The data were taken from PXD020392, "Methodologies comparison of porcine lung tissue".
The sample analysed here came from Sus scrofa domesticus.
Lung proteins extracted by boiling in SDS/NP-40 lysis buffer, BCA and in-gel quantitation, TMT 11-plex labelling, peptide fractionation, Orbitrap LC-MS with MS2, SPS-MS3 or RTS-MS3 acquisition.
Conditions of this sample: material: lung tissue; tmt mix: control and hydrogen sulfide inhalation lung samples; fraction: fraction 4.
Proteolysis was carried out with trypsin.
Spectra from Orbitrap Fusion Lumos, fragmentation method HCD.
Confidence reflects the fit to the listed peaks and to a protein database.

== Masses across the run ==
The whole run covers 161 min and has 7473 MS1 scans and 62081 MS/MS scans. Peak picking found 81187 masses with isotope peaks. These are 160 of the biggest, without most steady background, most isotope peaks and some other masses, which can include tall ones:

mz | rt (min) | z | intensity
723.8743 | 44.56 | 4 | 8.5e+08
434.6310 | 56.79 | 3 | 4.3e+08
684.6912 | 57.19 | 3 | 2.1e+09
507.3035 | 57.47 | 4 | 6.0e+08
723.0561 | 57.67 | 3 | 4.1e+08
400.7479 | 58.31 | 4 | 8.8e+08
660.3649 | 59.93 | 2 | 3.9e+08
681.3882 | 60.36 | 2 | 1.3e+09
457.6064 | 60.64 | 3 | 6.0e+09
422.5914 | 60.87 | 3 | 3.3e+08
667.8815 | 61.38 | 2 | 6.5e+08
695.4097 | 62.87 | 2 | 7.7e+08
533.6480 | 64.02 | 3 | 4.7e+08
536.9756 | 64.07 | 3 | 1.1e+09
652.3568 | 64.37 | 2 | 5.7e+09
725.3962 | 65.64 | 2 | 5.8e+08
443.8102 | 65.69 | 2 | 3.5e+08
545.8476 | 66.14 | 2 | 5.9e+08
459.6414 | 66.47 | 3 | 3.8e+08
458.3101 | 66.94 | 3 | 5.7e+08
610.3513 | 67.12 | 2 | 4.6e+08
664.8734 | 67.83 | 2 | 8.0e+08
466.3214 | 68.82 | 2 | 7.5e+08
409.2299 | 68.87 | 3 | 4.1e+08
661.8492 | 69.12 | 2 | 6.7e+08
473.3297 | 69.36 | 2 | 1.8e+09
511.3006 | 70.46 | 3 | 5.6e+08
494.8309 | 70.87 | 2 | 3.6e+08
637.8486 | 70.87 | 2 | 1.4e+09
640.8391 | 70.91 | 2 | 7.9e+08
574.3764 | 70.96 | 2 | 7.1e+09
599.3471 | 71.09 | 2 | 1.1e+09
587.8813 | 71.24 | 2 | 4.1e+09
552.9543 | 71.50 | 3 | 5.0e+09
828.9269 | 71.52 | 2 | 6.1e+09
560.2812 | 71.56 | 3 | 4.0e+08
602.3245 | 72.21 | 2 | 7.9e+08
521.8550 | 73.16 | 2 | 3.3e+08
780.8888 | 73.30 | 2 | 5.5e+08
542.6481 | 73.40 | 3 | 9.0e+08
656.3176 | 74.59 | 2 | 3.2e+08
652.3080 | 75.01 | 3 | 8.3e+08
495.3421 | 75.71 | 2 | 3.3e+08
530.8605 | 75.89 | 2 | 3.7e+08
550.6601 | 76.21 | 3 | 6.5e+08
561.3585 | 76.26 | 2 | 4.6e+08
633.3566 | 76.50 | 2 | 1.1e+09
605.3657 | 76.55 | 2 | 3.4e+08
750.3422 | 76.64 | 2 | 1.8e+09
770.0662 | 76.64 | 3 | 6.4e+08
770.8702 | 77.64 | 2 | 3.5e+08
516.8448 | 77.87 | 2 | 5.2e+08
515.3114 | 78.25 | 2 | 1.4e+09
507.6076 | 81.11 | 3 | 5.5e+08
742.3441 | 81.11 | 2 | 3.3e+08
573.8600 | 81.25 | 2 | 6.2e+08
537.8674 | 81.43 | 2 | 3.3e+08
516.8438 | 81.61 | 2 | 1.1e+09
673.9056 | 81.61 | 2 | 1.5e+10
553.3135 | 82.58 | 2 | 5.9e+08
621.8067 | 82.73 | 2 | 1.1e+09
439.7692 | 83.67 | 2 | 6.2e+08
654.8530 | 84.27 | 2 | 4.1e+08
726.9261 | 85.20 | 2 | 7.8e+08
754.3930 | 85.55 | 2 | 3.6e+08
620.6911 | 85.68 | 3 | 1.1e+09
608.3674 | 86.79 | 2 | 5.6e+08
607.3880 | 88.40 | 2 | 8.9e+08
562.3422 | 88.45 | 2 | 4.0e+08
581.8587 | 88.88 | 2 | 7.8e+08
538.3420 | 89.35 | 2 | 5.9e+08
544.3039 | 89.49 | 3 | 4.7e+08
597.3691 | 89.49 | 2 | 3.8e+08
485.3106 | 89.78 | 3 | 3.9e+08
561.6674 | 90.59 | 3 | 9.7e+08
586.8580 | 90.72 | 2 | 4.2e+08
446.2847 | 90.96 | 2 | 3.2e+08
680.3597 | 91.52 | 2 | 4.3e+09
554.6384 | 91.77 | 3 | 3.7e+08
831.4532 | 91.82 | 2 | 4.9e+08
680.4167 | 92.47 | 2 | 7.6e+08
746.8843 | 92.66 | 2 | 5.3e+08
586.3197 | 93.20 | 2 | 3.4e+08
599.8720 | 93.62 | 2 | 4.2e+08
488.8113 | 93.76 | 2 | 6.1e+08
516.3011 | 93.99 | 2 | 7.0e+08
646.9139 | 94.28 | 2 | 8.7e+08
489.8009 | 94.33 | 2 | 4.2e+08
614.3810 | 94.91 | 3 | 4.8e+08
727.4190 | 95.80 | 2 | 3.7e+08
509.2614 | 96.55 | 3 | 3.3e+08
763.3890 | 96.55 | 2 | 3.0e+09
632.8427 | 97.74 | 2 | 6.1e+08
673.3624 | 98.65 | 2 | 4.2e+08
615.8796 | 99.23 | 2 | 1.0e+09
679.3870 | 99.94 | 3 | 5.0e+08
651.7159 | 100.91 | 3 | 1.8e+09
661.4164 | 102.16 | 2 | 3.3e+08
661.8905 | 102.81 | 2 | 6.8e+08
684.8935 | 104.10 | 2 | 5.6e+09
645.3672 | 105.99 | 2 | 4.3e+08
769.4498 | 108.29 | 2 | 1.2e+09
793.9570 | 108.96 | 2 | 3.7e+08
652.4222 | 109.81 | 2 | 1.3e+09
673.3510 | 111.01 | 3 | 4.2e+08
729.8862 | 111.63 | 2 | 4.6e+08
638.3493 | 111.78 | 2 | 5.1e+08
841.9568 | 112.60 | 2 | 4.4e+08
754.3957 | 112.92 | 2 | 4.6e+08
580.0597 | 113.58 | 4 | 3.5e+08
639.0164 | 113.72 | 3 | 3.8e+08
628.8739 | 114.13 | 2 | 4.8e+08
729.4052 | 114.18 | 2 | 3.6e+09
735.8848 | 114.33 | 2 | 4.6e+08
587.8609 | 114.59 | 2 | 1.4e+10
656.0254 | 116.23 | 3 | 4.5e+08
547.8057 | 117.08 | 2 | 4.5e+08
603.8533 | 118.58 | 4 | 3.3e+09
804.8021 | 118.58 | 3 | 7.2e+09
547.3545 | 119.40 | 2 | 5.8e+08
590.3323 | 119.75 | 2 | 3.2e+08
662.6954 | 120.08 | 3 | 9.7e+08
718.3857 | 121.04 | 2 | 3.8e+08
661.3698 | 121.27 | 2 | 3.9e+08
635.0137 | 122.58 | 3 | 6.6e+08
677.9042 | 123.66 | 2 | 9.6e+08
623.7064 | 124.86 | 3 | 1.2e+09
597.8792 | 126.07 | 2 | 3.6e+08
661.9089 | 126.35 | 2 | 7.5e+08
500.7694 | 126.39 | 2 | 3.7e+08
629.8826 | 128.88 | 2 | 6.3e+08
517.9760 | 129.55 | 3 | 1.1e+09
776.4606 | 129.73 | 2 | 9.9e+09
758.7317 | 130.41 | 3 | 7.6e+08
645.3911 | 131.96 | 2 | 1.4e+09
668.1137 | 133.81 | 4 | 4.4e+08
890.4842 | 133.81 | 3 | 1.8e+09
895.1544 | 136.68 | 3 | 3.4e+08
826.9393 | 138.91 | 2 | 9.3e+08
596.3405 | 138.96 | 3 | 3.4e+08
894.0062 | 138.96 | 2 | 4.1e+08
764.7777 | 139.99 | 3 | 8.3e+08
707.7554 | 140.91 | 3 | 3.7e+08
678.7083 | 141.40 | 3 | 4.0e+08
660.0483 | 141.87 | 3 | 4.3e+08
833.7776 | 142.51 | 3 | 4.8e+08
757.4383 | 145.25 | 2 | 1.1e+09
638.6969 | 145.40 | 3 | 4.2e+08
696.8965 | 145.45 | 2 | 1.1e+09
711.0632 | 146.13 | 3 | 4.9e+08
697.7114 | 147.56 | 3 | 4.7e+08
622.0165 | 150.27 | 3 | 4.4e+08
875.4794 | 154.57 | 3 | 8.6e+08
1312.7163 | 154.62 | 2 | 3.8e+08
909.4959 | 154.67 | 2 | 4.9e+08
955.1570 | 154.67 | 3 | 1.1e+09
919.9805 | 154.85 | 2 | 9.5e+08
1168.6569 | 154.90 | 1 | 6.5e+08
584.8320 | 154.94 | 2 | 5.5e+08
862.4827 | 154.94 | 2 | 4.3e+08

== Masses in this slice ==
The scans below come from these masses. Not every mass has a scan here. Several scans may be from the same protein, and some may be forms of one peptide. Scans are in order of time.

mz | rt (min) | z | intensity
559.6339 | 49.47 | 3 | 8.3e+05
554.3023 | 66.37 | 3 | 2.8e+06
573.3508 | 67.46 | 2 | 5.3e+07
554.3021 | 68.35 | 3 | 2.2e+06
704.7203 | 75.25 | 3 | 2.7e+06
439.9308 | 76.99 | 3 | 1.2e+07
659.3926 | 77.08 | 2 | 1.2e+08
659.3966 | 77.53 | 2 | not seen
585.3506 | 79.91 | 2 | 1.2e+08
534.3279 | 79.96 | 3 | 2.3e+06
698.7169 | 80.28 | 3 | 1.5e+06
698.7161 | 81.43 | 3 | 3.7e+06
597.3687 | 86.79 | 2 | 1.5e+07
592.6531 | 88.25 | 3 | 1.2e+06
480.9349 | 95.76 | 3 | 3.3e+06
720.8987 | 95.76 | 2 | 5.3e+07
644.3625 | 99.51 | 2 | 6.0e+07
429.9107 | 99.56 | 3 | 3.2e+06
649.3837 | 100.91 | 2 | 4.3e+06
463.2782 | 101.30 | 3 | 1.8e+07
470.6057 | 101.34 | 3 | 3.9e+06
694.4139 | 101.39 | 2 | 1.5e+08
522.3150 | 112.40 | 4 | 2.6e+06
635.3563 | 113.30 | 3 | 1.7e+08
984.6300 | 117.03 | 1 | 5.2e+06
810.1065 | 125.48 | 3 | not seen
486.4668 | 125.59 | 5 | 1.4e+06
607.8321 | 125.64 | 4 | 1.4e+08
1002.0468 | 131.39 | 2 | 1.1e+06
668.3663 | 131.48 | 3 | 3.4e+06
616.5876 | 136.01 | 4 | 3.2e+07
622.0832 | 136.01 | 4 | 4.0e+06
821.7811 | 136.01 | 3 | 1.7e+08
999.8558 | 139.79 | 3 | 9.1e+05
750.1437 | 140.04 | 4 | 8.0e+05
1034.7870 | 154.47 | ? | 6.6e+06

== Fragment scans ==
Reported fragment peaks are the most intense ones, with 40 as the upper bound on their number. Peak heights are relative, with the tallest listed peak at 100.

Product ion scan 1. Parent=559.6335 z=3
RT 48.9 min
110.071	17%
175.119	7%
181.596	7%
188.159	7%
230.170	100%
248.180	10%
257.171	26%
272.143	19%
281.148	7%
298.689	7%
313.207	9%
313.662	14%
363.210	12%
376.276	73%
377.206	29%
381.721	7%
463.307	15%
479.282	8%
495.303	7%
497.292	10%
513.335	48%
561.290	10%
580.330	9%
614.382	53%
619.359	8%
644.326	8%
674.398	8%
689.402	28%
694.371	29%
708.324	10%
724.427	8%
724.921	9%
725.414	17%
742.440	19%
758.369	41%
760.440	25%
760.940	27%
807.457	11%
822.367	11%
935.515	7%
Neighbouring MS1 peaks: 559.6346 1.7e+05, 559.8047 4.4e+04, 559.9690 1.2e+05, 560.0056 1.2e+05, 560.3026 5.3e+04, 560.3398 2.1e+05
Leading candidate: (+229.16)-M(+15.99)PSM(+15.99)NIQTHK(+229.16), probability 0.99
Peak labels: 110.071 -> H immonium, 230.170 -> cleaved tag, 257.171 -> y2++, 298.689 -> y3-H2O++, 363.210 -> y4-NH3++, 376.276 -> y1+, 377.206 -> b1+, 497.292 -> b3-CH4SO+, 513.335 -> y2+, 561.290 -> b3+, 614.382 -> y3+, 644.326 -> b4-CH4SO+, 708.324 -> b4+, 724.427 -> y4-H2O+, 725.414 -> y4-NH3+, 742.440 -> y4+, 758.369 -> b5-CH4SO+, 822.367 -> b5+

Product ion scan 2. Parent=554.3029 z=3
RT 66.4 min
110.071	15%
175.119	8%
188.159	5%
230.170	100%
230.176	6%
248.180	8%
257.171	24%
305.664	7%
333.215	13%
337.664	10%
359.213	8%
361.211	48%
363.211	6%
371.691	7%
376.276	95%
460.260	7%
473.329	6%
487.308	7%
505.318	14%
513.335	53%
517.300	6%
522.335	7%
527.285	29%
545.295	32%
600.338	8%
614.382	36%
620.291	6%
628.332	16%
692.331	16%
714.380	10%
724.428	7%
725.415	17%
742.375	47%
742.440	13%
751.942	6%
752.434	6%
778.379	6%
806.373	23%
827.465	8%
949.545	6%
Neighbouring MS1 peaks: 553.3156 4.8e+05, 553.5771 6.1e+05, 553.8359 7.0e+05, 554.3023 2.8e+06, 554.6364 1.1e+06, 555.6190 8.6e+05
Against scan 1, the neutral mass is about 15.99 Da lighter. Recurring here: that scan's y1+, y2+, y2++, y3+ and y4+. Shifted by that mass: scan 1's b1+ to 361.211, b3+ to 545.295, b4+ to 692.331, b5+ to 806.373.
Leading candidate: (+229.16)-MPSM(+15.99)NIQTHK(+229.16), probability 0.99
Peak labels: 110.071 -> H immonium, 230.170 -> cleaved tag, 257.171 -> y2++, 333.215 -> a1+, 361.211 -> b1+, 363.211 -> y4-NH3++, 376.276 -> y1+, 513.335 -> y2+, 517.300 -> a3+, 527.285 -> b3-H2O+, 545.295 -> b3+, 614.382 -> y3+, 628.332 -> b4-CH4SO+, 692.331 -> b4+, 724.428 -> y4-H2O+, 725.415 -> y4-NH3+, 742.375 -> b5-CH4SO+, 742.440 -> y4+, 778.379 -> a5+, 806.373 -> b5+

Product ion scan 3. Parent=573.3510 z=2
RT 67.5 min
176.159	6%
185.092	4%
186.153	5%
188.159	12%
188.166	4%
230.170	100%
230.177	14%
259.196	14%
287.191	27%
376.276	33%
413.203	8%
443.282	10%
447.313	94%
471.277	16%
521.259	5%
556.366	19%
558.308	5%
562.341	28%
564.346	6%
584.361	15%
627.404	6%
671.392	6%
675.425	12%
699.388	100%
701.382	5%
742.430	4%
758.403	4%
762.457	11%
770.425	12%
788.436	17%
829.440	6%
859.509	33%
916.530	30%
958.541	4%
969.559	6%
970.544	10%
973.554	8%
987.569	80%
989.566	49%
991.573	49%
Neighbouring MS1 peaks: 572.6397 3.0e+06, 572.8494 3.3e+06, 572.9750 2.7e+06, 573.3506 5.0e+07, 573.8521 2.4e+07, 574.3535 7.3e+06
Leading candidate: (+229.16)-GPSLDAK(+229.16), probability 0.99
Peak labels: 185.092 -> internal-PS, 230.170 -> cleaved tag, 259.196 -> a1+, 287.191 -> b1+, 376.276 -> y1+, 413.203 -> internal-PSLD, 443.282 -> a3+, 447.313 -> y2+, 471.277 -> b3+, 556.366 -> a4+, 562.341 -> y3+, 564.346 -> parent-H2O++, 584.361 -> b4+, 671.392 -> a5+, 675.425 -> y4+, 699.388 -> b5+, 742.430 -> a6+, 762.457 -> y5+, 770.425 -> b6+, 859.509 -> y6+

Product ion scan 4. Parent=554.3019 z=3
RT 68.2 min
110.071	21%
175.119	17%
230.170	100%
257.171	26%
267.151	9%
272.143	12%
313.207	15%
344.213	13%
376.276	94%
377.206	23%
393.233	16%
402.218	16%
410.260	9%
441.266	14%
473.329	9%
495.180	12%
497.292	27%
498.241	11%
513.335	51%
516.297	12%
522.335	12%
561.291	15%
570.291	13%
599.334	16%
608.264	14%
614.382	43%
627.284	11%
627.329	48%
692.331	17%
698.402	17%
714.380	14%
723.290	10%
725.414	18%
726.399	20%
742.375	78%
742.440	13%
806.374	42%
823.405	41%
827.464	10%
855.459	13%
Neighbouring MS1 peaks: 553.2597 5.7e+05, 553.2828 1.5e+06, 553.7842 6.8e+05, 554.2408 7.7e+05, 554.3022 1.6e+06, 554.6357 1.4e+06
Same precursor as scan 2, but 2 min later. A modification may sit on another residue here, which would move the fragments between the two sites. The peaks in common include scan 2's b4+, b5+, y1+, y2+, y2++, y3+ and y4+.
Leading candidate: (+229.16)-M(+15.99)PSMNIQTHK(+229.16), probability 0.99
Peak labels: 110.071 -> H immonium, 230.170 -> cleaved tag, 257.171 -> y2++, 376.276 -> y1+, 377.206 -> b1+, 410.260 -> b2-CH4SO+, 497.292 -> b3-CH4SO+, 513.335 -> y2+, 561.291 -> b3+, 614.382 -> y3+, 692.331 -> b4+, 725.414 -> y4-NH3+, 742.375 -> b5-CH4SO+, 742.440 -> y4+, 806.374 -> b5+, 855.459 -> b6-CH4SO+

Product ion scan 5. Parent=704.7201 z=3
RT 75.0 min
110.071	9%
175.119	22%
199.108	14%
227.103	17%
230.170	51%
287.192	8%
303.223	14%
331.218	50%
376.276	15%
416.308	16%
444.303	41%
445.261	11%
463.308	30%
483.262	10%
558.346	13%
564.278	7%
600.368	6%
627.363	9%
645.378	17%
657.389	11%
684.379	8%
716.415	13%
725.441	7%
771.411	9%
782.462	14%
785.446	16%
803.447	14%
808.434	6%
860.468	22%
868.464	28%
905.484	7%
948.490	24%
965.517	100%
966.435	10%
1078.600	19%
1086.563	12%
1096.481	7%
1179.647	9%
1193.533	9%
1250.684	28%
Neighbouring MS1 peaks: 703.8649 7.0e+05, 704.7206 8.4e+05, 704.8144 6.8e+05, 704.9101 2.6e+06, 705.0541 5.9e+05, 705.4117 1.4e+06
Leading candidate: (+229.16)-AGSISASGPELQGAGHSK(+229.16), probability 0.99
Peak labels: 110.071 -> H immonium, 230.170 -> cleaved tag, 376.276 -> y1+, 445.261 -> b3+, 463.308 -> y2+, 558.346 -> b4+, 600.368 -> y3+, 627.363 -> b5-H2O+, 645.378 -> b5+, 657.389 -> y4+, 716.415 -> b6+, 785.446 -> y6+, 803.447 -> b7+, 860.468 -> b8+, 1086.563 -> b10+
Likely also present: (+229.16)-TLPPSGPQNLR [z=2] - 175.119 -> y1+, 444.303 -> b2+, 684.379 -> y6+, 725.441 -> b5+, 771.411 -> y7+, 782.462 -> b6+, 868.464 -> y8+, 965.517 -> y9+, 1078.600 -> y10+

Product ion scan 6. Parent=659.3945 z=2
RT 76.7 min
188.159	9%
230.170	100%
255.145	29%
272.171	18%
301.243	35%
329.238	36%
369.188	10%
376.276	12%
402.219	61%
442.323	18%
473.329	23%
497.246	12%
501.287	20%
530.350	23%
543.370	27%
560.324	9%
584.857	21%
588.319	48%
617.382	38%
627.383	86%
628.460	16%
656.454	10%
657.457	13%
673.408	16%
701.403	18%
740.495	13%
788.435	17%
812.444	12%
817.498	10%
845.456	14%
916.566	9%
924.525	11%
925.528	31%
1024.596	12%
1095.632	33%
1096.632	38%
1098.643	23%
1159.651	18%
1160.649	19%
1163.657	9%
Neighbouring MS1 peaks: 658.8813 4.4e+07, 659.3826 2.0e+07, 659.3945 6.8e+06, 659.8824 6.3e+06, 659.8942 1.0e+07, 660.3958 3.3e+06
Leading candidate: (+229.16)-GDVSISGPK(+229.16), probability 0.99
Peak labels: 230.170 -> cleaved tag, 376.276 -> y1+, 402.219 -> b2+, 473.329 -> y2+, 501.287 -> b3+, 530.350 -> y3+, 560.324 -> a4+, 588.319 -> b4+, 617.382 -> y4+, 673.408 -> a5+, 701.403 -> b5+, 788.435 -> b6+, 817.498 -> y6+, 845.456 -> b7+, 916.566 -> y7+

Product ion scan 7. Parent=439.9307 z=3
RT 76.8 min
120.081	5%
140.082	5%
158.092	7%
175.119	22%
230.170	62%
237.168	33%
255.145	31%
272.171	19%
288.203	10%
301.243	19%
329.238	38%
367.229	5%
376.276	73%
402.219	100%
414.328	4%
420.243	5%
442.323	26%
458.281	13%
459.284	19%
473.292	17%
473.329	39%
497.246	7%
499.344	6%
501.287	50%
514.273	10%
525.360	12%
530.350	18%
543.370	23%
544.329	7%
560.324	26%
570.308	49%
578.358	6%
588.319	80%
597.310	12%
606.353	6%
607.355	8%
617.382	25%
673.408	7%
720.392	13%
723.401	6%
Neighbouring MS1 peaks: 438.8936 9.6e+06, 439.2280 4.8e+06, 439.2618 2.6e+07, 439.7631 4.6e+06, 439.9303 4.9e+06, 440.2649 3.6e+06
The same neutral mass as scan 6, at another charge and at about the same time. Recurring here: that scan's b2+, b3+, b4+, y1+, y2+, y3+ and y4+.
Leading candidate: (+229.16)-GDVSISGPK(+229.16), probability 0.99
Peak labels: 230.170 -> cleaved tag, 237.168 -> y2++, 376.276 -> y1+, 402.219 -> b2+, 473.292 -> a3+, 473.329 -> y2+, 501.287 -> b3+, 530.350 -> y3+, 560.324 -> a4+, 570.308 -> b4-H2O+, 588.319 -> b4+, 617.382 -> y4+

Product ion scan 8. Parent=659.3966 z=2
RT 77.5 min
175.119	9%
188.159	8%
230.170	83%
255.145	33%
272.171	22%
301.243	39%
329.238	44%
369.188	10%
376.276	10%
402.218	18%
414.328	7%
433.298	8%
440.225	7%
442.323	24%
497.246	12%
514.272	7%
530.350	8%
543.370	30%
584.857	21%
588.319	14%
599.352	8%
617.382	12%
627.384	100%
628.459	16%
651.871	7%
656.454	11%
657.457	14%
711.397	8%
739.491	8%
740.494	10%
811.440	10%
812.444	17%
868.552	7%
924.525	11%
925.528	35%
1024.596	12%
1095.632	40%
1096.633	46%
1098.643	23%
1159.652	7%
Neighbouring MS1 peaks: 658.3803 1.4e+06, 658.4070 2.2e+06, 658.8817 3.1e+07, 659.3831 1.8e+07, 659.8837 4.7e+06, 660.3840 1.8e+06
Same precursor as scan 6. Shared peaks include scan 6's b2+, b4+, y1+, y3+ and y4+.
Leading candidate: (+229.16)-GDVSISGPK(+229.16), probability 0.90
Peak labels: 230.170 -> cleaved tag, 376.276 -> y1+, 402.218 -> b2+, 530.350 -> y3+, 588.319 -> b4+, 617.382 -> y4+

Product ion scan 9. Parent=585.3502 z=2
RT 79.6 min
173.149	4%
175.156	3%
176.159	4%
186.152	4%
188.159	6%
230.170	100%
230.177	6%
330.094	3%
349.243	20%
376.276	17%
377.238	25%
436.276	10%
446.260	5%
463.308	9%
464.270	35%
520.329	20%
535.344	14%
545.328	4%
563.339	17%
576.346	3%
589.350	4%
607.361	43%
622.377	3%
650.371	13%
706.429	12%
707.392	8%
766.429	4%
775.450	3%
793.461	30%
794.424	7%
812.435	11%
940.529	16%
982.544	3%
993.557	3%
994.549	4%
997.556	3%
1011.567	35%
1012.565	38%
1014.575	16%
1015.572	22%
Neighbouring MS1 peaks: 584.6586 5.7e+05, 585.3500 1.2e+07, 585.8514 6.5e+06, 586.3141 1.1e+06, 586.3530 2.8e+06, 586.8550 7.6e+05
Leading candidate: (+229.16)-FSVSGSK(+229.16), probability 0.99
Peak labels: 230.170 -> cleaved tag, 349.243 -> a1+, 376.276 -> y1+, 377.238 -> b1+, 436.276 -> a2+, 446.260 -> b2-H2O+, 463.308 -> y2+, 464.270 -> b2+, 520.329 -> y3+, 535.344 -> a3+, 545.328 -> b3-H2O+, 563.339 -> b3+, 576.346 -> parent-H2O++, 589.350 -> y4-H2O+, 607.361 -> y4+, 622.377 -> a4+, 650.371 -> b4+, 706.429 -> y5+, 707.392 -> b5+, 766.429 -> a6+, 775.450 -> y6-H2O+, 793.461 -> y6+, 794.424 -> b6+

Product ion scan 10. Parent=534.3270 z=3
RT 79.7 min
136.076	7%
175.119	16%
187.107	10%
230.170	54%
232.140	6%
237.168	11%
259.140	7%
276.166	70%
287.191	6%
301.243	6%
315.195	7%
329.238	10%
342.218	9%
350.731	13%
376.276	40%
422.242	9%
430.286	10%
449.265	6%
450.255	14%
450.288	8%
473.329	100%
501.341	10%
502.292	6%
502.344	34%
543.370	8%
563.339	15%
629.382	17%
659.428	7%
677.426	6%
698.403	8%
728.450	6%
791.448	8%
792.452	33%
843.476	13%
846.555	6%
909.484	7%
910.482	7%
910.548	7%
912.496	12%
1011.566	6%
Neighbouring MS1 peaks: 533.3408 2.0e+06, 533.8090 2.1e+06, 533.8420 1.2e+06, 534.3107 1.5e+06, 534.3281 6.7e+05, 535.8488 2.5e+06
Leading candidate: VK(+229.16)GDVDVSVPK(+229.16), probability 0.99
Peak labels: 230.170 -> cleaved tag, 237.168 -> y2++, 315.195 -> b4++, 376.276 -> y1+, 422.242 -> b6++, 473.329 -> y2+, 629.382 -> b4+, 659.428 -> y4+, 728.450 -> b5+, 843.476 -> b6+, 1011.566 -> b8-H2O+

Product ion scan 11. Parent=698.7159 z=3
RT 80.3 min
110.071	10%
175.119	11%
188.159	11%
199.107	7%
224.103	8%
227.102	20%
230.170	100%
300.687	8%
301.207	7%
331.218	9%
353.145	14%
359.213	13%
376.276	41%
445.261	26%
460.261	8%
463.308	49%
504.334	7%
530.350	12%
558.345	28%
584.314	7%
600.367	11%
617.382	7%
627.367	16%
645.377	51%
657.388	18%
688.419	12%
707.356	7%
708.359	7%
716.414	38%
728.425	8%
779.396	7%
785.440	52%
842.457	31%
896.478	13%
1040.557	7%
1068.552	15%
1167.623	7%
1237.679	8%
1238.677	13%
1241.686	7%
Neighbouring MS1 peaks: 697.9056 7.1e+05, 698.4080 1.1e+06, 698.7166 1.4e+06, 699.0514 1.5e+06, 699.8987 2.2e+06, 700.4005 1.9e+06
Relative to scan 5, this peptide measures about 18.01 Da lighter. Shared peaks include that scan's b3+, b4+, b5+, b6+, y1+, y2+, y3+ and y4+. Shifted by that mass: scan 5's b7+ to 785.440, b8+ to 842.457, b10+ to 1068.552.
Leading candidate: (+229.16)-AGSISAS(-18.01)GPELQGAGHSK(+229.16), probability 0.80 or (+229.16)-AGSISASGPE(-18.01)LQGAGHSK(+229.16), probability 0.05 or another sequence or form, probability 0.15
Peak labels, taking the likeliest candidate: 110.071 -> H immonium, 199.107 -> internal-PE-CO, 224.103 -> internal-S(-18.01)GP, 227.102 -> internal-PE, 230.170 -> cleaved tag, 300.687 -> y3++, 301.207 -> b1+, 353.145 -> internal-S(-18.01)GPE, 376.276 -> y1+, 445.261 -> b3+, 463.308 -> y2+, 530.350 -> a4+, 558.345 -> b4+, 600.367 -> y3+, 617.382 -> a5+, 627.367 -> b5-H2O+, 645.377 -> b5+, 657.388 -> y4+, 688.419 -> a6+, 716.414 -> b6+, 728.425 -> y5+, 785.440 -> b7+, 842.457 -> b8+, 896.478 -> y7-NH3+, 1040.557 -> a10+, 1068.552 -> b10+

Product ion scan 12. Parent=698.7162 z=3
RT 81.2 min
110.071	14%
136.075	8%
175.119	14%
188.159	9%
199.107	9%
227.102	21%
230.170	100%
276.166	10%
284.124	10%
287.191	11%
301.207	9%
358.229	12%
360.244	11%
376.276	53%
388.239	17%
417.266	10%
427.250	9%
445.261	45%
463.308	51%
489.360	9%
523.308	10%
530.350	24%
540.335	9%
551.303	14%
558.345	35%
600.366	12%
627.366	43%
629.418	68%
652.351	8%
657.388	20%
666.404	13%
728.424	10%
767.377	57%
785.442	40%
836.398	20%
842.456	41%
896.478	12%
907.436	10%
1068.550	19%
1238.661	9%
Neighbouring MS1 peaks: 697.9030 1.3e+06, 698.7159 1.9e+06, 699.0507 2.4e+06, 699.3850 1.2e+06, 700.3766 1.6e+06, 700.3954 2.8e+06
Relative to scan 5, this peptide measures about 18.01 Da lighter. Recurring here: scan 5's b3+, b4+, y1+, y2+, y3+ and y4+. Shifted by that mass: that scan's b5+ to 627.366, b7+ to 785.442, b8+ to 842.456, b10+ to 1068.550.
Leading candidate: (+229.16)-AGSIS(-18.01)ASGPELQGAGHSK(+229.16), probability 0.60 or (+229.16)-AGSISAS(-18.01)GPELQGAGHSK(+229.16), probability 0.25 or another sequence or form, probability 0.15
Peak labels, taking the likeliest candidate: 110.071 -> H immonium, 199.107 -> internal-PE-CO, 227.102 -> internal-PE, 230.170 -> cleaved tag, 284.124 -> internal-GPE, 301.207 -> b1+, 358.229 -> b2+, 376.276 -> y1+, 417.266 -> a3+, 427.250 -> b3-H2O+, 445.261 -> b3+, 463.308 -> y2+, 530.350 -> a4+, 540.335 -> b4-H2O+, 558.345 -> b4+, 600.366 -> y3+, 627.366 -> b5+, 657.388 -> y4+, 728.424 -> y5+, 785.442 -> b7+, 842.456 -> b8+, 896.478 -> y7-NH3+, 1068.550 -> b10+

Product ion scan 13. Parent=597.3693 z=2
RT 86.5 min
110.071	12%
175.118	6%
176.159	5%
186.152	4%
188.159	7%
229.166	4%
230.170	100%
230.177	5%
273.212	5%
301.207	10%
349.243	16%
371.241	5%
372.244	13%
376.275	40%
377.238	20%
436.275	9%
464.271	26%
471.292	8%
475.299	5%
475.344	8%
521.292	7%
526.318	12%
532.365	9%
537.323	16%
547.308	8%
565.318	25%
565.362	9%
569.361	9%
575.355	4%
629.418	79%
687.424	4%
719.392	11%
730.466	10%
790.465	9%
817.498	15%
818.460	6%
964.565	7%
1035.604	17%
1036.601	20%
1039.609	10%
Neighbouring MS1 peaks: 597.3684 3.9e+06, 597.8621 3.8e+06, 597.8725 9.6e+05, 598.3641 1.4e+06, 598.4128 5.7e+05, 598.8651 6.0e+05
Leading candidate: (+229.16)-FSTPGVK(+229.16), probability 0.99
Peak labels: 230.170 -> cleaved tag, 349.243 -> a1+, 376.275 -> y1+, 377.238 -> b1+, 436.275 -> a2+, 464.271 -> b2+, 475.344 -> y2+, 532.365 -> y3+, 537.323 -> a3+, 547.308 -> b3-H2O+, 565.318 -> b3+, 629.418 -> y4+, 719.392 -> b5+, 730.466 -> y5+, 790.465 -> a6+, 817.498 -> y6+, 818.460 -> b6+

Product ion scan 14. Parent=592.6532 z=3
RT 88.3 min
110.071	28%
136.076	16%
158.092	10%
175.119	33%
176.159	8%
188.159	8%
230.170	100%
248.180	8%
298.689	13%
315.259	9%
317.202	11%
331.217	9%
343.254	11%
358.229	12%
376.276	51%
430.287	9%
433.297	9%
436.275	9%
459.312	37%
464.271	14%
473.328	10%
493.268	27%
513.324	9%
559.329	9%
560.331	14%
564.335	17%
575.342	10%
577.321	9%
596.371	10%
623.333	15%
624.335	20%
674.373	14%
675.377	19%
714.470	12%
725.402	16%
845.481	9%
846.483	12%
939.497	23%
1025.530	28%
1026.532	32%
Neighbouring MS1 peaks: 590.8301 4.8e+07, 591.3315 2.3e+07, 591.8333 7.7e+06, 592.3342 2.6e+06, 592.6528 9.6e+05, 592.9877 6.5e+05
Leading candidate: (+229.16)-ISM(+15.99)PDVDLHM(+15.99)K(+229.16), probability 0.99
Peak labels: 110.071 -> H immonium, 230.170 -> cleaved tag, 315.259 -> a1+, 343.254 -> b1+, 376.276 -> y1+, 430.287 -> b2+, 459.312 -> y2-CH4SO+, 513.324 -> b3-CH4SO+, 577.321 -> b3+, 596.371 -> y3-CH4SO+, 674.373 -> b4+, 725.402 -> b5-CH4SO+, 939.497 -> b7-CH4SO+

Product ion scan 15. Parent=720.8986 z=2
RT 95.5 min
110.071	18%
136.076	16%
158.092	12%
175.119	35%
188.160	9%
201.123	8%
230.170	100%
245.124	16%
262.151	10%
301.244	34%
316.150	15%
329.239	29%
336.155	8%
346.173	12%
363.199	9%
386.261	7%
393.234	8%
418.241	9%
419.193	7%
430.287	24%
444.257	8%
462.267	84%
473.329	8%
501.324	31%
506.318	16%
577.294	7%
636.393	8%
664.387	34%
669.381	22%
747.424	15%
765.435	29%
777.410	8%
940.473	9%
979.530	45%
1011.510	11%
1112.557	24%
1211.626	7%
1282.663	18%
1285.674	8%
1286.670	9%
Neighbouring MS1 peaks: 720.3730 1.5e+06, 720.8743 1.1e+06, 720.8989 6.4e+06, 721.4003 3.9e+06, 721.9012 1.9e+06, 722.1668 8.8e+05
Leading candidate: (+229.16)-VTAYTVDVTSR, probability 0.99
Peak labels: 136.076 -> Y immonium, 158.092 -> y1-NH3+, 175.119 -> y1+, 201.123 -> internal-TV, 230.170 -> cleaved tag, 245.124 -> y2-NH3+, 262.151 -> y2+, 301.244 -> a1+, 316.150 -> internal-TVD, 329.239 -> b1+, 336.155 -> internal-TAY, 346.173 -> y3-NH3+, 363.199 -> y3+, 430.287 -> b2+, 444.257 -> y4-H2O+, 462.267 -> y4+, 473.329 -> a3+, 501.324 -> b3+, 577.294 -> y5+, 636.393 -> a4+, 664.387 -> b4+, 747.424 -> b5-H2O+, 765.435 -> b5+, 777.410 -> y7+, 940.473 -> y8+, 979.530 -> b7+, 1011.510 -> y9+, 1112.557 -> y10+

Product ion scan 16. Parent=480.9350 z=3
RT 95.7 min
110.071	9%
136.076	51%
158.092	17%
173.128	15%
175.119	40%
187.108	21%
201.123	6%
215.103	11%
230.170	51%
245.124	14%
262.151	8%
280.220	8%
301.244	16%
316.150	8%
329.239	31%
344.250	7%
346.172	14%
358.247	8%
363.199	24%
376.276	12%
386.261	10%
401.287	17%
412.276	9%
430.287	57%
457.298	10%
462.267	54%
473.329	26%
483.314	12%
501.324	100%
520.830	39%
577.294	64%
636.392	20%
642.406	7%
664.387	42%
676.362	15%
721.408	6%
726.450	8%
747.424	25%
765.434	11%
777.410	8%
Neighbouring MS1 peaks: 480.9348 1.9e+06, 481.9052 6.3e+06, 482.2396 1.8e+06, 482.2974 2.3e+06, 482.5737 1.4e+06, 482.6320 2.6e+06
The same neutral mass as scan 15, at another charge and at about the same time. Shared peaks include scan 15's b4+, b5+, y1+, y2+, y3+, y4+, y5+ and y7+.
Leading candidate: (+229.16)-VTAYTVDVTSR, probability 0.99
Peak labels: 136.076 -> Y immonium, 158.092 -> y1-NH3+, 173.128 -> internal-TV-CO, 175.119 -> y1+, 187.108 -> internal-VD-CO, 201.123 -> internal-TV, 215.103 -> internal-VD, 230.170 -> cleaved tag, 245.124 -> y2-NH3+, 262.151 -> y2+, 301.244 -> a1+, 316.150 -> internal-TVD, 329.239 -> b1+, 346.172 -> y3-NH3+, 363.199 -> y3+, 412.276 -> b2-H2O+, 430.287 -> b2+, 462.267 -> y4+, 473.329 -> a3+, 483.314 -> b3-H2O+, 501.324 -> b3+, 577.294 -> y5+, 636.392 -> a4+, 664.387 -> b4+, 676.362 -> y6+, 747.424 -> b5-H2O+, 765.434 -> b5+, 777.410 -> y7+

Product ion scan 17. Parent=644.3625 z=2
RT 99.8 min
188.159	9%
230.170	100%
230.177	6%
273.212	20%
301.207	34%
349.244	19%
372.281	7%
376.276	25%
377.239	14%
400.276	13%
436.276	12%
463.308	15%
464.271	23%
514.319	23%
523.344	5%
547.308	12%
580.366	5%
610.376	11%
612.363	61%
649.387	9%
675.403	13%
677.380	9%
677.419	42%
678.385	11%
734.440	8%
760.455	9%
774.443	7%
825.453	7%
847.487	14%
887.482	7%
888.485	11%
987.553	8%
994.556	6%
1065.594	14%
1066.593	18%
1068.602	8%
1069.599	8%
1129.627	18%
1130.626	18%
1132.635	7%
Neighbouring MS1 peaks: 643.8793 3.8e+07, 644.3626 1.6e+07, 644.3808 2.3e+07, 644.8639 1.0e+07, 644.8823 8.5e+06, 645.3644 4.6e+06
Leading candidate: (+229.16)-FSM(+15.99)PGFK(+229.16), probability 0.99
Peak labels: 230.170 -> cleaved tag, 349.244 -> a1+, 376.276 -> y1+, 377.239 -> b1+, 436.276 -> a2+, 464.271 -> b2+, 523.344 -> y2+, 547.308 -> b3-CH4SO+, 580.366 -> y3+, 612.363 -> parent-CH4SO++, 677.419 -> y4+, 760.455 -> y5-CH4SO+, 847.487 -> y6-CH4SO+
Likely also present: (+229.16)-AVNYFSK(+229.16) [z=2] - 400.276 -> b2+, 463.308 -> y2+, 514.319 -> b3+, 610.376 -> y3+, 677.380 -> b4+, 887.482 -> y5+

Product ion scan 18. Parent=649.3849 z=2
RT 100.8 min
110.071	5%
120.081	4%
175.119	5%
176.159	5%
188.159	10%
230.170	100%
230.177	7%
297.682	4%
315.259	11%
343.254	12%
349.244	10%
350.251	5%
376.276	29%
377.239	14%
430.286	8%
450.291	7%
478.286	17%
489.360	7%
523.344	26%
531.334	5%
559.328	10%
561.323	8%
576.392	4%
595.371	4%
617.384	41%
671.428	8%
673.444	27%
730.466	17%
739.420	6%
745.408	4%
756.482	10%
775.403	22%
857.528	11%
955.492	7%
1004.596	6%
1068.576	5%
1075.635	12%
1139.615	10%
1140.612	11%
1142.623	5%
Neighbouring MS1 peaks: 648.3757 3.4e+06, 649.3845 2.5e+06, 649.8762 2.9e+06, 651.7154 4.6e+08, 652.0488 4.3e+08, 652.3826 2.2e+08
Leading candidate: (+229.16)-FTM(+15.99)PSLK(+229.16), probability 0.95
Peak labels: 120.081 -> F immonium, 230.170 -> cleaved tag, 349.244 -> a1+, 376.276 -> y1+, 377.239 -> b1+, 450.291 -> a2+, 478.286 -> b2+, 489.360 -> y2+, 561.323 -> b3-CH4SO+, 576.392 -> y3+, 617.384 -> parent-CH4SO++, 673.444 -> y4+, 745.408 -> b5-CH4SO+, 756.482 -> y5-CH4SO+, 857.528 -> y6-CH4SO+
Likely also present: (+229.16)-LSETDFK(+229.16) [z=2] - 430.286 -> b2+, 523.344 -> y2+, 559.328 -> b3+, 739.420 -> y4+, 775.403 -> b5+, 955.492 -> y6+

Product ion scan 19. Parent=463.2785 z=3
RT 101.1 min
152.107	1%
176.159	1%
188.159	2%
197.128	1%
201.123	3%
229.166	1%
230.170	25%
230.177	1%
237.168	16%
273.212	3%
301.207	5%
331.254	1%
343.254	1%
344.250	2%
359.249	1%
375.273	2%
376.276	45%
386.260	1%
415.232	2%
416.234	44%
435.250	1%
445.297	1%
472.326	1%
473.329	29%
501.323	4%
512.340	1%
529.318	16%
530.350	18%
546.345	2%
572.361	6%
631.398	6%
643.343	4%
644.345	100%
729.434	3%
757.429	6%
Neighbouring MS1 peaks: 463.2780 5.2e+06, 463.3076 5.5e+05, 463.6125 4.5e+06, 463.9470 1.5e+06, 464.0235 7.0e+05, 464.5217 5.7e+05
Leading candidate: (+229.16)-ADIDLTGPK(+229.16), probability 0.99
Peak labels: 230.170 -> cleaved tag, 237.168 -> y2++, 273.212 -> a1+, 301.207 -> b1+, 359.249 -> y1-NH3+, 376.276 -> y1+, 416.234 -> b2+, 473.329 -> y2+, 501.323 -> a3+, 512.340 -> y3-H2O+, 529.318 -> b3+, 530.350 -> y3+, 631.398 -> y4+, 644.345 -> b4+, 729.434 -> a5+, 757.429 -> b5+

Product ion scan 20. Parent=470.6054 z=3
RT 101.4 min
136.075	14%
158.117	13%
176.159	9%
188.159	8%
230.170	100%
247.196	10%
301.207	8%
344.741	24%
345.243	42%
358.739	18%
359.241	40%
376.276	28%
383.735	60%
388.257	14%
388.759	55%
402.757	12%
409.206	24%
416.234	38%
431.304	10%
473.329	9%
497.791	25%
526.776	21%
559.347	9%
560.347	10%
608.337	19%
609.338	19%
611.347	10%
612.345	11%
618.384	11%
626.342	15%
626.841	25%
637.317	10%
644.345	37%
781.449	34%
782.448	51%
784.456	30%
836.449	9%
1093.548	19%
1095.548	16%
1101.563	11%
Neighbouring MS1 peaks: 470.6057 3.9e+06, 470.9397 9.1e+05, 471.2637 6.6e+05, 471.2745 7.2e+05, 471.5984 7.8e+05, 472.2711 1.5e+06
Leading candidate: unidentified

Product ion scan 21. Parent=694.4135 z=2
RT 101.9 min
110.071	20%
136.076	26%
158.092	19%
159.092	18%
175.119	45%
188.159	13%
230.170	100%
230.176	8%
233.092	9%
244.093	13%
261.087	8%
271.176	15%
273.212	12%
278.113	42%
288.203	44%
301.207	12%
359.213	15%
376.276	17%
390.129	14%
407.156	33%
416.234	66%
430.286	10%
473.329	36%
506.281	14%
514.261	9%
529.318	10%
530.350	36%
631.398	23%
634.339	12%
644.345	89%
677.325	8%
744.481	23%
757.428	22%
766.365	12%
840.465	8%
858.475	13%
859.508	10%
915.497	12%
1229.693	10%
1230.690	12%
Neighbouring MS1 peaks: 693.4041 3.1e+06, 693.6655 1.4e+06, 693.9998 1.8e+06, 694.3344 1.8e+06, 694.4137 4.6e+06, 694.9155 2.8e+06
The same neutral mass as scan 19, at another charge. Recurring here: scan 19's b2+, b3+, b4+, b5+, y1+, y2+, y3+ and y4+.
Leading candidate: (+229.16)-ADIDLTGPK(+229.16), probability 0.99
Peak labels: 230.170 -> cleaved tag, 273.212 -> a1+, 301.207 -> b1+, 376.276 -> y1+, 416.234 -> b2+, 473.329 -> y2+, 529.318 -> b3+, 530.350 -> y3+, 631.398 -> y4+, 644.345 -> b4+, 744.481 -> y5+, 757.428 -> b5+, 840.465 -> b6-H2O+, 858.475 -> b6+, 859.508 -> y6+, 915.497 -> b7+

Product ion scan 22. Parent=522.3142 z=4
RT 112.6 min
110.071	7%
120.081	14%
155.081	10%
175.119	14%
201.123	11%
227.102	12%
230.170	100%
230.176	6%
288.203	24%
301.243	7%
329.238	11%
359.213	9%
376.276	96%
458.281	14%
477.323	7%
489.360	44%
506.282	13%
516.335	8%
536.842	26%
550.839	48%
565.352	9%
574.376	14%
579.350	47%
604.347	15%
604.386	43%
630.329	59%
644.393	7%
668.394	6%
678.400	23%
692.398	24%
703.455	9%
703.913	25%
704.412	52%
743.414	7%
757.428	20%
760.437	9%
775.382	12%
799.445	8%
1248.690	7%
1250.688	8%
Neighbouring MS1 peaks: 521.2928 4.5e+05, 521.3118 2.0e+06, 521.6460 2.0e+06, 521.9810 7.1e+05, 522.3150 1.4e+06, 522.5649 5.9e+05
Leading candidate: (+229.16)-VEGDLK(+229.16)GPEVDIK(+229.16), probability 0.50 or (+229.16)-VEGDLK(+229.16)GPEVDLK(+229.16), probability 0.50
Peak labels, taking the likeliest candidate: 155.081 -> internal-GP, 227.102 -> internal-PE, 230.170 -> cleaved tag, 301.243 -> a1+, 329.238 -> b1+, 376.276 -> y1+, 458.281 -> b2+, 489.360 -> y2+, 550.839 -> b6++, 579.350 -> b7++, 604.386 -> y3+, 630.329 -> b4+, 692.398 -> b9++, 703.455 -> y4+, 743.414 -> b5+, 799.445 -> b11++

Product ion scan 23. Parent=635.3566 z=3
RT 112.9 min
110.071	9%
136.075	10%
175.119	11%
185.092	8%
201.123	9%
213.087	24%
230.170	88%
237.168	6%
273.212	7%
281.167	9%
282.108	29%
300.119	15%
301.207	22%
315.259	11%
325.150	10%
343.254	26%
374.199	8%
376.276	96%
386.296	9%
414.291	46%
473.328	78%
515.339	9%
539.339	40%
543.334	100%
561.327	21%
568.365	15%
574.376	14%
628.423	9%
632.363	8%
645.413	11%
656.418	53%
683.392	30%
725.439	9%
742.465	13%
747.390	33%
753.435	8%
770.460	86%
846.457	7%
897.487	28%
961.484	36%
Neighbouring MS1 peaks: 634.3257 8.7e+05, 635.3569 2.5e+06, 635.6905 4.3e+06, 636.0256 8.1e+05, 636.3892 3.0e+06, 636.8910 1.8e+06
Leading candidate: (+229.16)-IAM(+15.99)ADVDLNAATPK(+229.16), probability 0.99
Peak labels: 230.170 -> cleaved tag, 237.168 -> y2++, 315.259 -> a1+, 343.254 -> b1+, 376.276 -> y1+, 386.296 -> a2+, 414.291 -> b2+, 473.328 -> y2+, 561.327 -> b3+, 568.365 -> b4-CH4SO+, 574.376 -> y3+, 632.363 -> b4+, 645.413 -> y4+, 683.392 -> b5-CH4SO+, 747.390 -> b5+, 846.457 -> b6+, 897.487 -> b7-CH4SO+, 961.484 -> b7+

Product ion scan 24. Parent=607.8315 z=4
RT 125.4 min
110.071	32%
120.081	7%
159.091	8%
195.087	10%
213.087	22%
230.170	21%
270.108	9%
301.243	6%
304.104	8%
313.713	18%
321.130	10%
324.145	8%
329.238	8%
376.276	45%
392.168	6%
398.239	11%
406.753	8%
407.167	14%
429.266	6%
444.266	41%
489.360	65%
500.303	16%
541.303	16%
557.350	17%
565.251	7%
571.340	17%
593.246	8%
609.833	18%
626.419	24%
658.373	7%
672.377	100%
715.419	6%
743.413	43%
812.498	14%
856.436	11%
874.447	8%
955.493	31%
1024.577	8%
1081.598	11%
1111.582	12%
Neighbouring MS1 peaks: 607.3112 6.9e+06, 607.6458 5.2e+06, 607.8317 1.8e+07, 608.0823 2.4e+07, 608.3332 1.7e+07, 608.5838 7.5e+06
Leading candidate: (+229.16)-VDIDAPDVGVHGPDWHLK(+229.16), probability 0.99
Peak labels: 110.071 -> H immonium, 159.091 -> W immonium, 195.087 -> internal-HG, 213.087 -> internal-PD, 230.170 -> cleaved tag, 270.108 -> internal-GPD, 301.243 -> a1+, 313.713 -> y3++, 324.145 -> internal-WH, 329.238 -> b1+, 376.276 -> y1+, 398.239 -> y4-NH3++, 406.753 -> y4++, 407.167 -> internal-HGPD, 444.266 -> b2+, 489.360 -> y2+, 541.303 -> y7++, 557.350 -> b3+, 609.833 -> y8++, 626.419 -> y3+, 672.377 -> b4+, 715.419 -> a5+, 743.413 -> b5+, 812.498 -> y4+, 955.493 -> b7+, 1024.577 -> y6+, 1081.598 -> y7+, 1111.582 -> b9+

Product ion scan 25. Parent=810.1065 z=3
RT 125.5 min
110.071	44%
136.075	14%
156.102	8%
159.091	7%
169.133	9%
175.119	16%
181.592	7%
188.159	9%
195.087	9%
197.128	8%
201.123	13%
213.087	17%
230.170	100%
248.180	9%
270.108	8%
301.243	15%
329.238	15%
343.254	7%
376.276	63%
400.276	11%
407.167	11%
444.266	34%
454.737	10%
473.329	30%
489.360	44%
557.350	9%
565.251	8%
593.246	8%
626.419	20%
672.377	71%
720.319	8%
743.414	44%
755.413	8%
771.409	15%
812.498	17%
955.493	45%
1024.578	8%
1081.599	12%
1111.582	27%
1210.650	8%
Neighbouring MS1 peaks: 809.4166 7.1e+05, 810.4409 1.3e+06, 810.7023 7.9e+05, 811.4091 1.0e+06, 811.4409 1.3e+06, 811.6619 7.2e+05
The same neutral mass as scan 24, at another charge and at about the same time. The peaks in common include scan 24's b7+, b9+, y1+, y2+, y3+, y4+, y6+ and y7+.
Leading candidate: (+229.16)-VDIDAPDVGVHGPDWHLK(+229.16), probability 0.99
Peak labels: 110.071 -> H immonium, 159.091 -> W immonium, 195.087 -> internal-HG, 213.087 -> internal-PD, 230.170 -> cleaved tag, 270.108 -> internal-GPD, 301.243 -> a1+, 329.238 -> b1+, 376.276 -> y1+, 407.167 -> internal-HGPD, 444.266 -> b2+, 489.360 -> y2+, 557.350 -> b3+, 626.419 -> y3+, 672.377 -> b4+, 743.414 -> b5+, 812.498 -> y4+, 955.493 -> b7+, 1024.578 -> y6+, 1081.599 -> y7+, 1111.582 -> b9+, 1210.650 -> b10+

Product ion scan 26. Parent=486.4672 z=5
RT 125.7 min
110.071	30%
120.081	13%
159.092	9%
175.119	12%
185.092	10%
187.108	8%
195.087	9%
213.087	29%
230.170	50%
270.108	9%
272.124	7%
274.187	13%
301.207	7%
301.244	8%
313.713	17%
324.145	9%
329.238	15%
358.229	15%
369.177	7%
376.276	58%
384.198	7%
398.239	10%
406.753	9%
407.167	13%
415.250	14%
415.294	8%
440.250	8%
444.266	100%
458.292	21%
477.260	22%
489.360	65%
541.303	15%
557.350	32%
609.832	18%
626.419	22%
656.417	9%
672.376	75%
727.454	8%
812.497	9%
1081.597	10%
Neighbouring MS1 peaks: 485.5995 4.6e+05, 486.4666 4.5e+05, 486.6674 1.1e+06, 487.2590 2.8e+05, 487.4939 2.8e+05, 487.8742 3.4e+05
The same neutral mass as scan 25, at another charge and at about the same time. The peaks in common include scan 25's b2+, b3+, b4+, y1+, y2+, y3+, y4+ and y7+.
Leading candidate: (+229.16)-VDIDAPDVGVHGPDWHLK(+229.16), probability 0.99
Peak labels: 110.071 -> H immonium, 159.092 -> W immonium, 185.092 -> internal-PD-CO, 195.087 -> internal-HG, 213.087 -> internal-PD, 230.170 -> cleaved tag, 270.108 -> internal-GPD, 272.124 -> internal-DVG, 301.244 -> a1+, 313.713 -> y3++, 324.145 -> internal-WH, 329.238 -> b1+, 369.177 -> internal-PDVG, 376.276 -> y1+, 398.239 -> y4-NH3++, 406.753 -> y4++, 407.167 -> internal-HGPD, 444.266 -> b2+, 489.360 -> y2+, 541.303 -> y7++, 557.350 -> b3+, 609.832 -> y8++, 626.419 -> y3+, 672.376 -> b4+, 812.497 -> y4+, 1081.597 -> y7+

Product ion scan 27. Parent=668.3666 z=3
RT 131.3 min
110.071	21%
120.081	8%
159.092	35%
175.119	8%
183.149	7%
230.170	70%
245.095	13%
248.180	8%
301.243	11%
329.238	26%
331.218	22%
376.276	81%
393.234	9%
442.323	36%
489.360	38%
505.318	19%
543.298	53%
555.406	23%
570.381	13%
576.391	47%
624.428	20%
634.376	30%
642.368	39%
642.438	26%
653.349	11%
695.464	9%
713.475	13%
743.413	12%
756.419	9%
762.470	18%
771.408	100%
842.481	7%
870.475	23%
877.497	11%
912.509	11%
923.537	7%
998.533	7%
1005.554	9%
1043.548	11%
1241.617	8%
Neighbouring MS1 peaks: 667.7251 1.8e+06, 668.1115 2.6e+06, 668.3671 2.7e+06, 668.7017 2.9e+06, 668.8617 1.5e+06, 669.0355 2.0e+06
Leading candidate: (+229.16)-TPDVEVQGADWSLK(+229.16), probability 0.99
Peak labels: 159.092 -> W immonium, 230.170 -> cleaved tag, 331.218 -> b1+, 376.276 -> y1+, 489.360 -> y2+, 543.298 -> b3+, 576.391 -> y3+, 642.368 -> b4+, 743.413 -> a5+, 762.470 -> y4+, 771.408 -> b5+, 842.481 -> a6+, 870.475 -> b6+, 877.497 -> y5+, 998.533 -> b7+, 1005.554 -> y7+, 1241.617 -> b10+

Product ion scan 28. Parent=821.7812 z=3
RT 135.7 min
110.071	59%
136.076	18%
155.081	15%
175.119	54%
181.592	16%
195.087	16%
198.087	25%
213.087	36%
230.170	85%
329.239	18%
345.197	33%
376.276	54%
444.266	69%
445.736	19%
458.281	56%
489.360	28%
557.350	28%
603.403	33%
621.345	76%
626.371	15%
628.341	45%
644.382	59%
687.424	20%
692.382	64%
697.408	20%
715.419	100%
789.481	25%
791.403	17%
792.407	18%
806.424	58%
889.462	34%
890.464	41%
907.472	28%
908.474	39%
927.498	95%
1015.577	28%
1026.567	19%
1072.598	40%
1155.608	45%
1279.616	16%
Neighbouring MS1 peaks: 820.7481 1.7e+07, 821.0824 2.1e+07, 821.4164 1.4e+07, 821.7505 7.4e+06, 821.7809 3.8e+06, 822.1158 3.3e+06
Leading candidate: (+229.16)-VDISAPDVEVHGPEWNLK(+229.16), probability 0.99
Peak labels: 110.071 -> H immonium, 155.081 -> internal-GP, 195.087 -> internal-HG, 213.087 -> internal-PD, 230.170 -> cleaved tag, 329.239 -> b1+, 376.276 -> y1+, 444.266 -> b2+, 489.360 -> y2+, 557.350 -> b3+, 603.403 -> y3+, 626.371 -> b4-H2O+, 644.382 -> b4+, 687.424 -> a5+, 697.408 -> b5-H2O+, 715.419 -> b5+, 789.481 -> y4+, 927.498 -> b7+, 1015.577 -> y6+, 1026.567 -> b8+, 1072.598 -> y7+, 1155.608 -> b9+
Likely also present: (+229.16)-DLYANTVLSGGTTM(+15.99)YPGIADR [z=3] - 175.119 -> y1+, 458.281 -> b2+, 621.345 -> b3+, 628.341 -> y6+, 692.382 -> b4+, 791.403 -> y7+, 806.424 -> b5+, 907.472 -> b6+

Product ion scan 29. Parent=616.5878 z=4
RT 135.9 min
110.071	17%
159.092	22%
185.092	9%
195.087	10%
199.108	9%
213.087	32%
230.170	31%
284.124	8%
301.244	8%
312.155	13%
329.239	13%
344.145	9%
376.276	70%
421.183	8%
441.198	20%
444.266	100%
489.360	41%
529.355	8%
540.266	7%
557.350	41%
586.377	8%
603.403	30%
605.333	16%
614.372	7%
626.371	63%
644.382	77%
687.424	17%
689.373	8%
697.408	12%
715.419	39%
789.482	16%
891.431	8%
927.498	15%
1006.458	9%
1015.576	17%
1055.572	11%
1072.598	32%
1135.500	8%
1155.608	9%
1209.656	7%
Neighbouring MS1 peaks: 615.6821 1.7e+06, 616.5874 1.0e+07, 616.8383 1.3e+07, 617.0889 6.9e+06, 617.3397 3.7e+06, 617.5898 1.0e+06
The same neutral mass as scan 28, at another charge and at about the same time. The peaks in common include that scan's b7+, b9+, y1+, y2+, y3+, y4+, y6+ and y7+.
Leading candidate: (+229.16)-VDISAPDVEVHGPEWNLK(+229.16), probability 0.99
Peak labels: 110.071 -> H immonium, 159.092 -> W immonium, 185.092 -> internal-PD-CO, 195.087 -> internal-HG, 213.087 -> internal-PD, 230.170 -> cleaved tag, 284.124 -> internal-APD, 301.244 -> a1+, 312.155 -> internal-PDV, 329.239 -> b1+, 344.145 -> internal-DVE, 376.276 -> y1+, 421.183 -> internal-HGPE, 441.198 -> internal-PDVE, 444.266 -> b2+, 489.360 -> y2+, 529.355 -> a3+, 540.266 -> internal-PDVEV, 557.350 -> b3+, 586.377 -> y3-NH3+, 603.403 -> y3+, 605.333 -> y8++, 626.371 -> b4-H2O+, 644.382 -> b4+, 687.424 -> a5+, 697.408 -> b5-H2O+, 715.419 -> b5+, 789.482 -> y4+, 927.498 -> b7+, 1015.576 -> y6+, 1055.572 -> y7-NH3+, 1072.598 -> y7+, 1155.608 -> b9+, 1209.656 -> y8+

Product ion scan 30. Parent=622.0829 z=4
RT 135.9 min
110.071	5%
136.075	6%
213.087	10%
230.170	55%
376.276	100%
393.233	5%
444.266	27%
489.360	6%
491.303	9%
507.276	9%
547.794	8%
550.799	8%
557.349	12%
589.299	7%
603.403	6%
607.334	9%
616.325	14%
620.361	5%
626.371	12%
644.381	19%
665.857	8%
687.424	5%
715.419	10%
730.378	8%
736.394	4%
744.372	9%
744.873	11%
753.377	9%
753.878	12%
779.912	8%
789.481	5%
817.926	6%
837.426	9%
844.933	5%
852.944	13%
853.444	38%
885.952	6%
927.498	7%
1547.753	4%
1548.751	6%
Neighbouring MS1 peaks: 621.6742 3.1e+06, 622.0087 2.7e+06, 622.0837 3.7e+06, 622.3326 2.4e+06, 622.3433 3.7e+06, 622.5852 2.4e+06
Against scan 29, the neutral mass is about 21.98 Da heavier. The peaks in common include that scan's b3+, b4+, b5+, b7+, y1+, y2+, y3+ and y4+. Moved by the same mass, divided by the ion's charge: scan 29's y8++ to 616.325.
Leading candidate: (+229.16)-VDISAPDVEVHGPEWNLK(+229.16) with a sodium ion in place of a proton (+21.982 Da); the site is not settled, probability 0.90
Peak labels: 110.071 -> H immonium, 213.087 -> internal-PD, 230.170 -> cleaved tag, 376.276 -> y1+, 444.266 -> b2+, 489.360 -> y2+, 547.794 -> y7++, 557.349 -> b3+, 603.403 -> y3+, 616.325 -> y8++, 626.371 -> b4-H2O+, 644.381 -> b4+, 665.857 -> y9++, 687.424 -> a5+, 715.419 -> b5+, 730.378 -> y10++, 779.912 -> y11++, 789.481 -> y4+, 837.426 -> y12++, 885.952 -> y13++, 927.498 -> b7+

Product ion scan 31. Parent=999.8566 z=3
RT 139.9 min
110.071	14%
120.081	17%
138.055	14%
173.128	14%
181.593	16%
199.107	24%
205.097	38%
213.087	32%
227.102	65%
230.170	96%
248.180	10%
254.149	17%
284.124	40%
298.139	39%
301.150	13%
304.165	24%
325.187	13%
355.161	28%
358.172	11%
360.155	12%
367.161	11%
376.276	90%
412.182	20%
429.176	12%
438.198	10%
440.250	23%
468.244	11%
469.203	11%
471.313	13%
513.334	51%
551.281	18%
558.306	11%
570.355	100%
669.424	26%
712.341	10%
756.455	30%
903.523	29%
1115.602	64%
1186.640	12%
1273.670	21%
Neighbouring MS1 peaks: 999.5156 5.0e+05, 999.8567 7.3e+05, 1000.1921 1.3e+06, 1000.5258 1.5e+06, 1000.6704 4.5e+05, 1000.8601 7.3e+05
Leading candidate: FGVLTGPEGQAPEAGLTVSAPDFSVGHK(+229.16), probability 0.90
Peak labels: 110.071 -> H immonium, 120.081 -> F immonium, 199.107 -> internal-PE-CO, 205.097 -> b2+, 213.087 -> internal-PD, 227.102 -> internal-PE, 230.170 -> cleaved tag, 284.124 -> internal-GPE, 298.139 -> internal-APE, 304.165 -> b3+, 355.161 -> internal-PEAG, 360.155 -> internal-PDF, 376.276 -> y1+, 412.182 -> internal-PEGQ, 468.244 -> internal-PEAGL, 513.334 -> y2+, 558.306 -> y8++, 570.355 -> y3+, 669.424 -> y4+, 756.455 -> y5+, 903.523 -> y6+, 1115.602 -> y8+, 1186.640 -> y9+, 1273.670 -> y10+

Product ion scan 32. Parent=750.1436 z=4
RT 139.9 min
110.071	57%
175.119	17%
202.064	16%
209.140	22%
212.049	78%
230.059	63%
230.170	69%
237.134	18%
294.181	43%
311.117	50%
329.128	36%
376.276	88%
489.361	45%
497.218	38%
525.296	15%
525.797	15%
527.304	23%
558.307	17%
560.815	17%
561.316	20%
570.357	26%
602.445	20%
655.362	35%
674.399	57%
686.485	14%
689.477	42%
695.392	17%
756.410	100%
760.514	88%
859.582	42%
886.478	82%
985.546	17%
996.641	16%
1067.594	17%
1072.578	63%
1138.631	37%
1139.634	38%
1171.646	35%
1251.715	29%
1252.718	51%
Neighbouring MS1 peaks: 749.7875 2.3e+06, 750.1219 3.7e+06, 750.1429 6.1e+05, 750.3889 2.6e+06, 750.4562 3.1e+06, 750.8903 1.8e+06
Same neutral mass as scan 31, at another charge and at about the same time. The peaks in common include that scan's y1+, y3+ and y8++.
Leading candidate: FGVLTGPEGQAPEAGLTVSAPDFSVGHK(+229.16), probability 0.60 or another sequence or form, probability 0.40
Peak labels: 110.071 -> H immonium, 230.170 -> cleaved tag, 376.276 -> y1+, 558.307 -> y8++, 570.357 -> y3+

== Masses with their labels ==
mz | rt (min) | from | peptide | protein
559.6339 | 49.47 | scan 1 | (+229.16)-M(+15.99)PSM(+15.99)NIQTHK(+229.16) | AHNAK
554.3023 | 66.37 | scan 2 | (+229.16)-MPSM(+15.99)NIQTHK(+229.16) | AHNAK
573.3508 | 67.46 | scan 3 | (+229.16)-GPSLDAK(+229.16) | a variant or close relative of AHNAK
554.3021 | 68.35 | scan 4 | (+229.16)-M(+15.99)PSMNIQTHK(+229.16) | AHNAK
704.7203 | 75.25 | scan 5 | (+229.16)-AGSISASGPELQGAGHSK(+229.16) | AHNAK
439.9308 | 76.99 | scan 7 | (+229.16)-GDVSISGPK(+229.16) | AHNAK
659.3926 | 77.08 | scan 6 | (+229.16)-GDVSISGPK(+229.16) | AHNAK
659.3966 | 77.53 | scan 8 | (+229.16)-GDVSISGPK(+229.16) | AHNAK
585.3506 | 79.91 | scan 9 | (+229.16)-FSVSGSK(+229.16) | AHNAK
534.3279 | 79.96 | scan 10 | VK(+229.16)GDVDVSVPK(+229.16) | AHNAK
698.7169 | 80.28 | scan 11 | (+229.16)-AGSISAS(-18.01)GPELQGAGHSK(+229.16) (site uncertain) | AHNAK
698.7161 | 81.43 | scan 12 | (+229.16)-AGSIS(-18.01)ASGPELQGAGHSK(+229.16) (site uncertain) | AHNAK
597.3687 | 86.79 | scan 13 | (+229.16)-FSTPGVK(+229.16) | AHNAK
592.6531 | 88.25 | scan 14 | (+229.16)-ISM(+15.99)PDVDLHM(+15.99)K(+229.16) | AHNAK
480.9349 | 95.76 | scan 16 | (+229.16)-VTAYTVDVTSR | AHNAK
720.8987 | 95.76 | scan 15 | (+229.16)-VTAYTVDVTSR | AHNAK
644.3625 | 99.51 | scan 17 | (+229.16)-FSM(+15.99)PGFK(+229.16) | AHNAK
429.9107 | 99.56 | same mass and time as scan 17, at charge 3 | (+229.16)-FSM(+15.99)PGFK(+229.16) | AHNAK
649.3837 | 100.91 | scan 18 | (+229.16)-FTM(+15.99)PSLK(+229.16) | AHNAK
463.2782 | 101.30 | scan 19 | (+229.16)-ADIDLTGPK(+229.16) | AHNAK
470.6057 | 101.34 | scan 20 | unassigned | -
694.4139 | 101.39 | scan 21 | (+229.16)-ADIDLTGPK(+229.16) | AHNAK
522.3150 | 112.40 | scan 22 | (+229.16)-VEGDLK(+229.16)GPEVDIK(+229.16) (I or L uncertain) | AHNAK
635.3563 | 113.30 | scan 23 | (+229.16)-IAM(+15.99)ADVDLNAATPK(+229.16) | AHNAK
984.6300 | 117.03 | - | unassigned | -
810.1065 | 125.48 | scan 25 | (+229.16)-VDIDAPDVGVHGPDWHLK(+229.16) | AHNAK
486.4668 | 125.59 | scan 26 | (+229.16)-VDIDAPDVGVHGPDWHLK(+229.16) | AHNAK
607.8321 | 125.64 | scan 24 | (+229.16)-VDIDAPDVGVHGPDWHLK(+229.16) | AHNAK
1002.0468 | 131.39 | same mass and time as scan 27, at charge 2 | (+229.16)-TPDVEVQGADWSLK(+229.16) | AHNAK
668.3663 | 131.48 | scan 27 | (+229.16)-TPDVEVQGADWSLK(+229.16) | AHNAK
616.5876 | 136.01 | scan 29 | (+229.16)-VDISAPDVEVHGPEWNLK(+229.16) | AHNAK
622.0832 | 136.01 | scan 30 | (+229.16)-VDISAPDVEVHGPEWNLK(+229.16) + a sodium ion in place of a proton (+21.982 Da) (site open) | AHNAK
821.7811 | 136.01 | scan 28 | (+229.16)-VDISAPDVEVHGPEWNLK(+229.16) | AHNAK
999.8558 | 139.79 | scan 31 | FGVLTGPEGQAPEAGLTVSAPDFSVGHK(+229.16) | AHNAK
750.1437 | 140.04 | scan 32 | FGVLTGPEGQAPEAGLTVSAPDFSVGHK(+229.16) (uncertain) | AHNAK, if the peptide is right
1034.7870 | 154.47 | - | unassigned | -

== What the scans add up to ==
- Scans 1, 2, 3, 4, 5, 6, 7, 8, 9, 10, 11, 12, 13, 14, 15, 16, 17, 18, 19, 21, 22, 23, 24, 25, 26, 27, 28, 29, 30 and 31: 18 peptides of AHNAK nucleoprotein (AHNAK, A0ABB5UP96) or of its close relatives. Scan 32 may belong here too.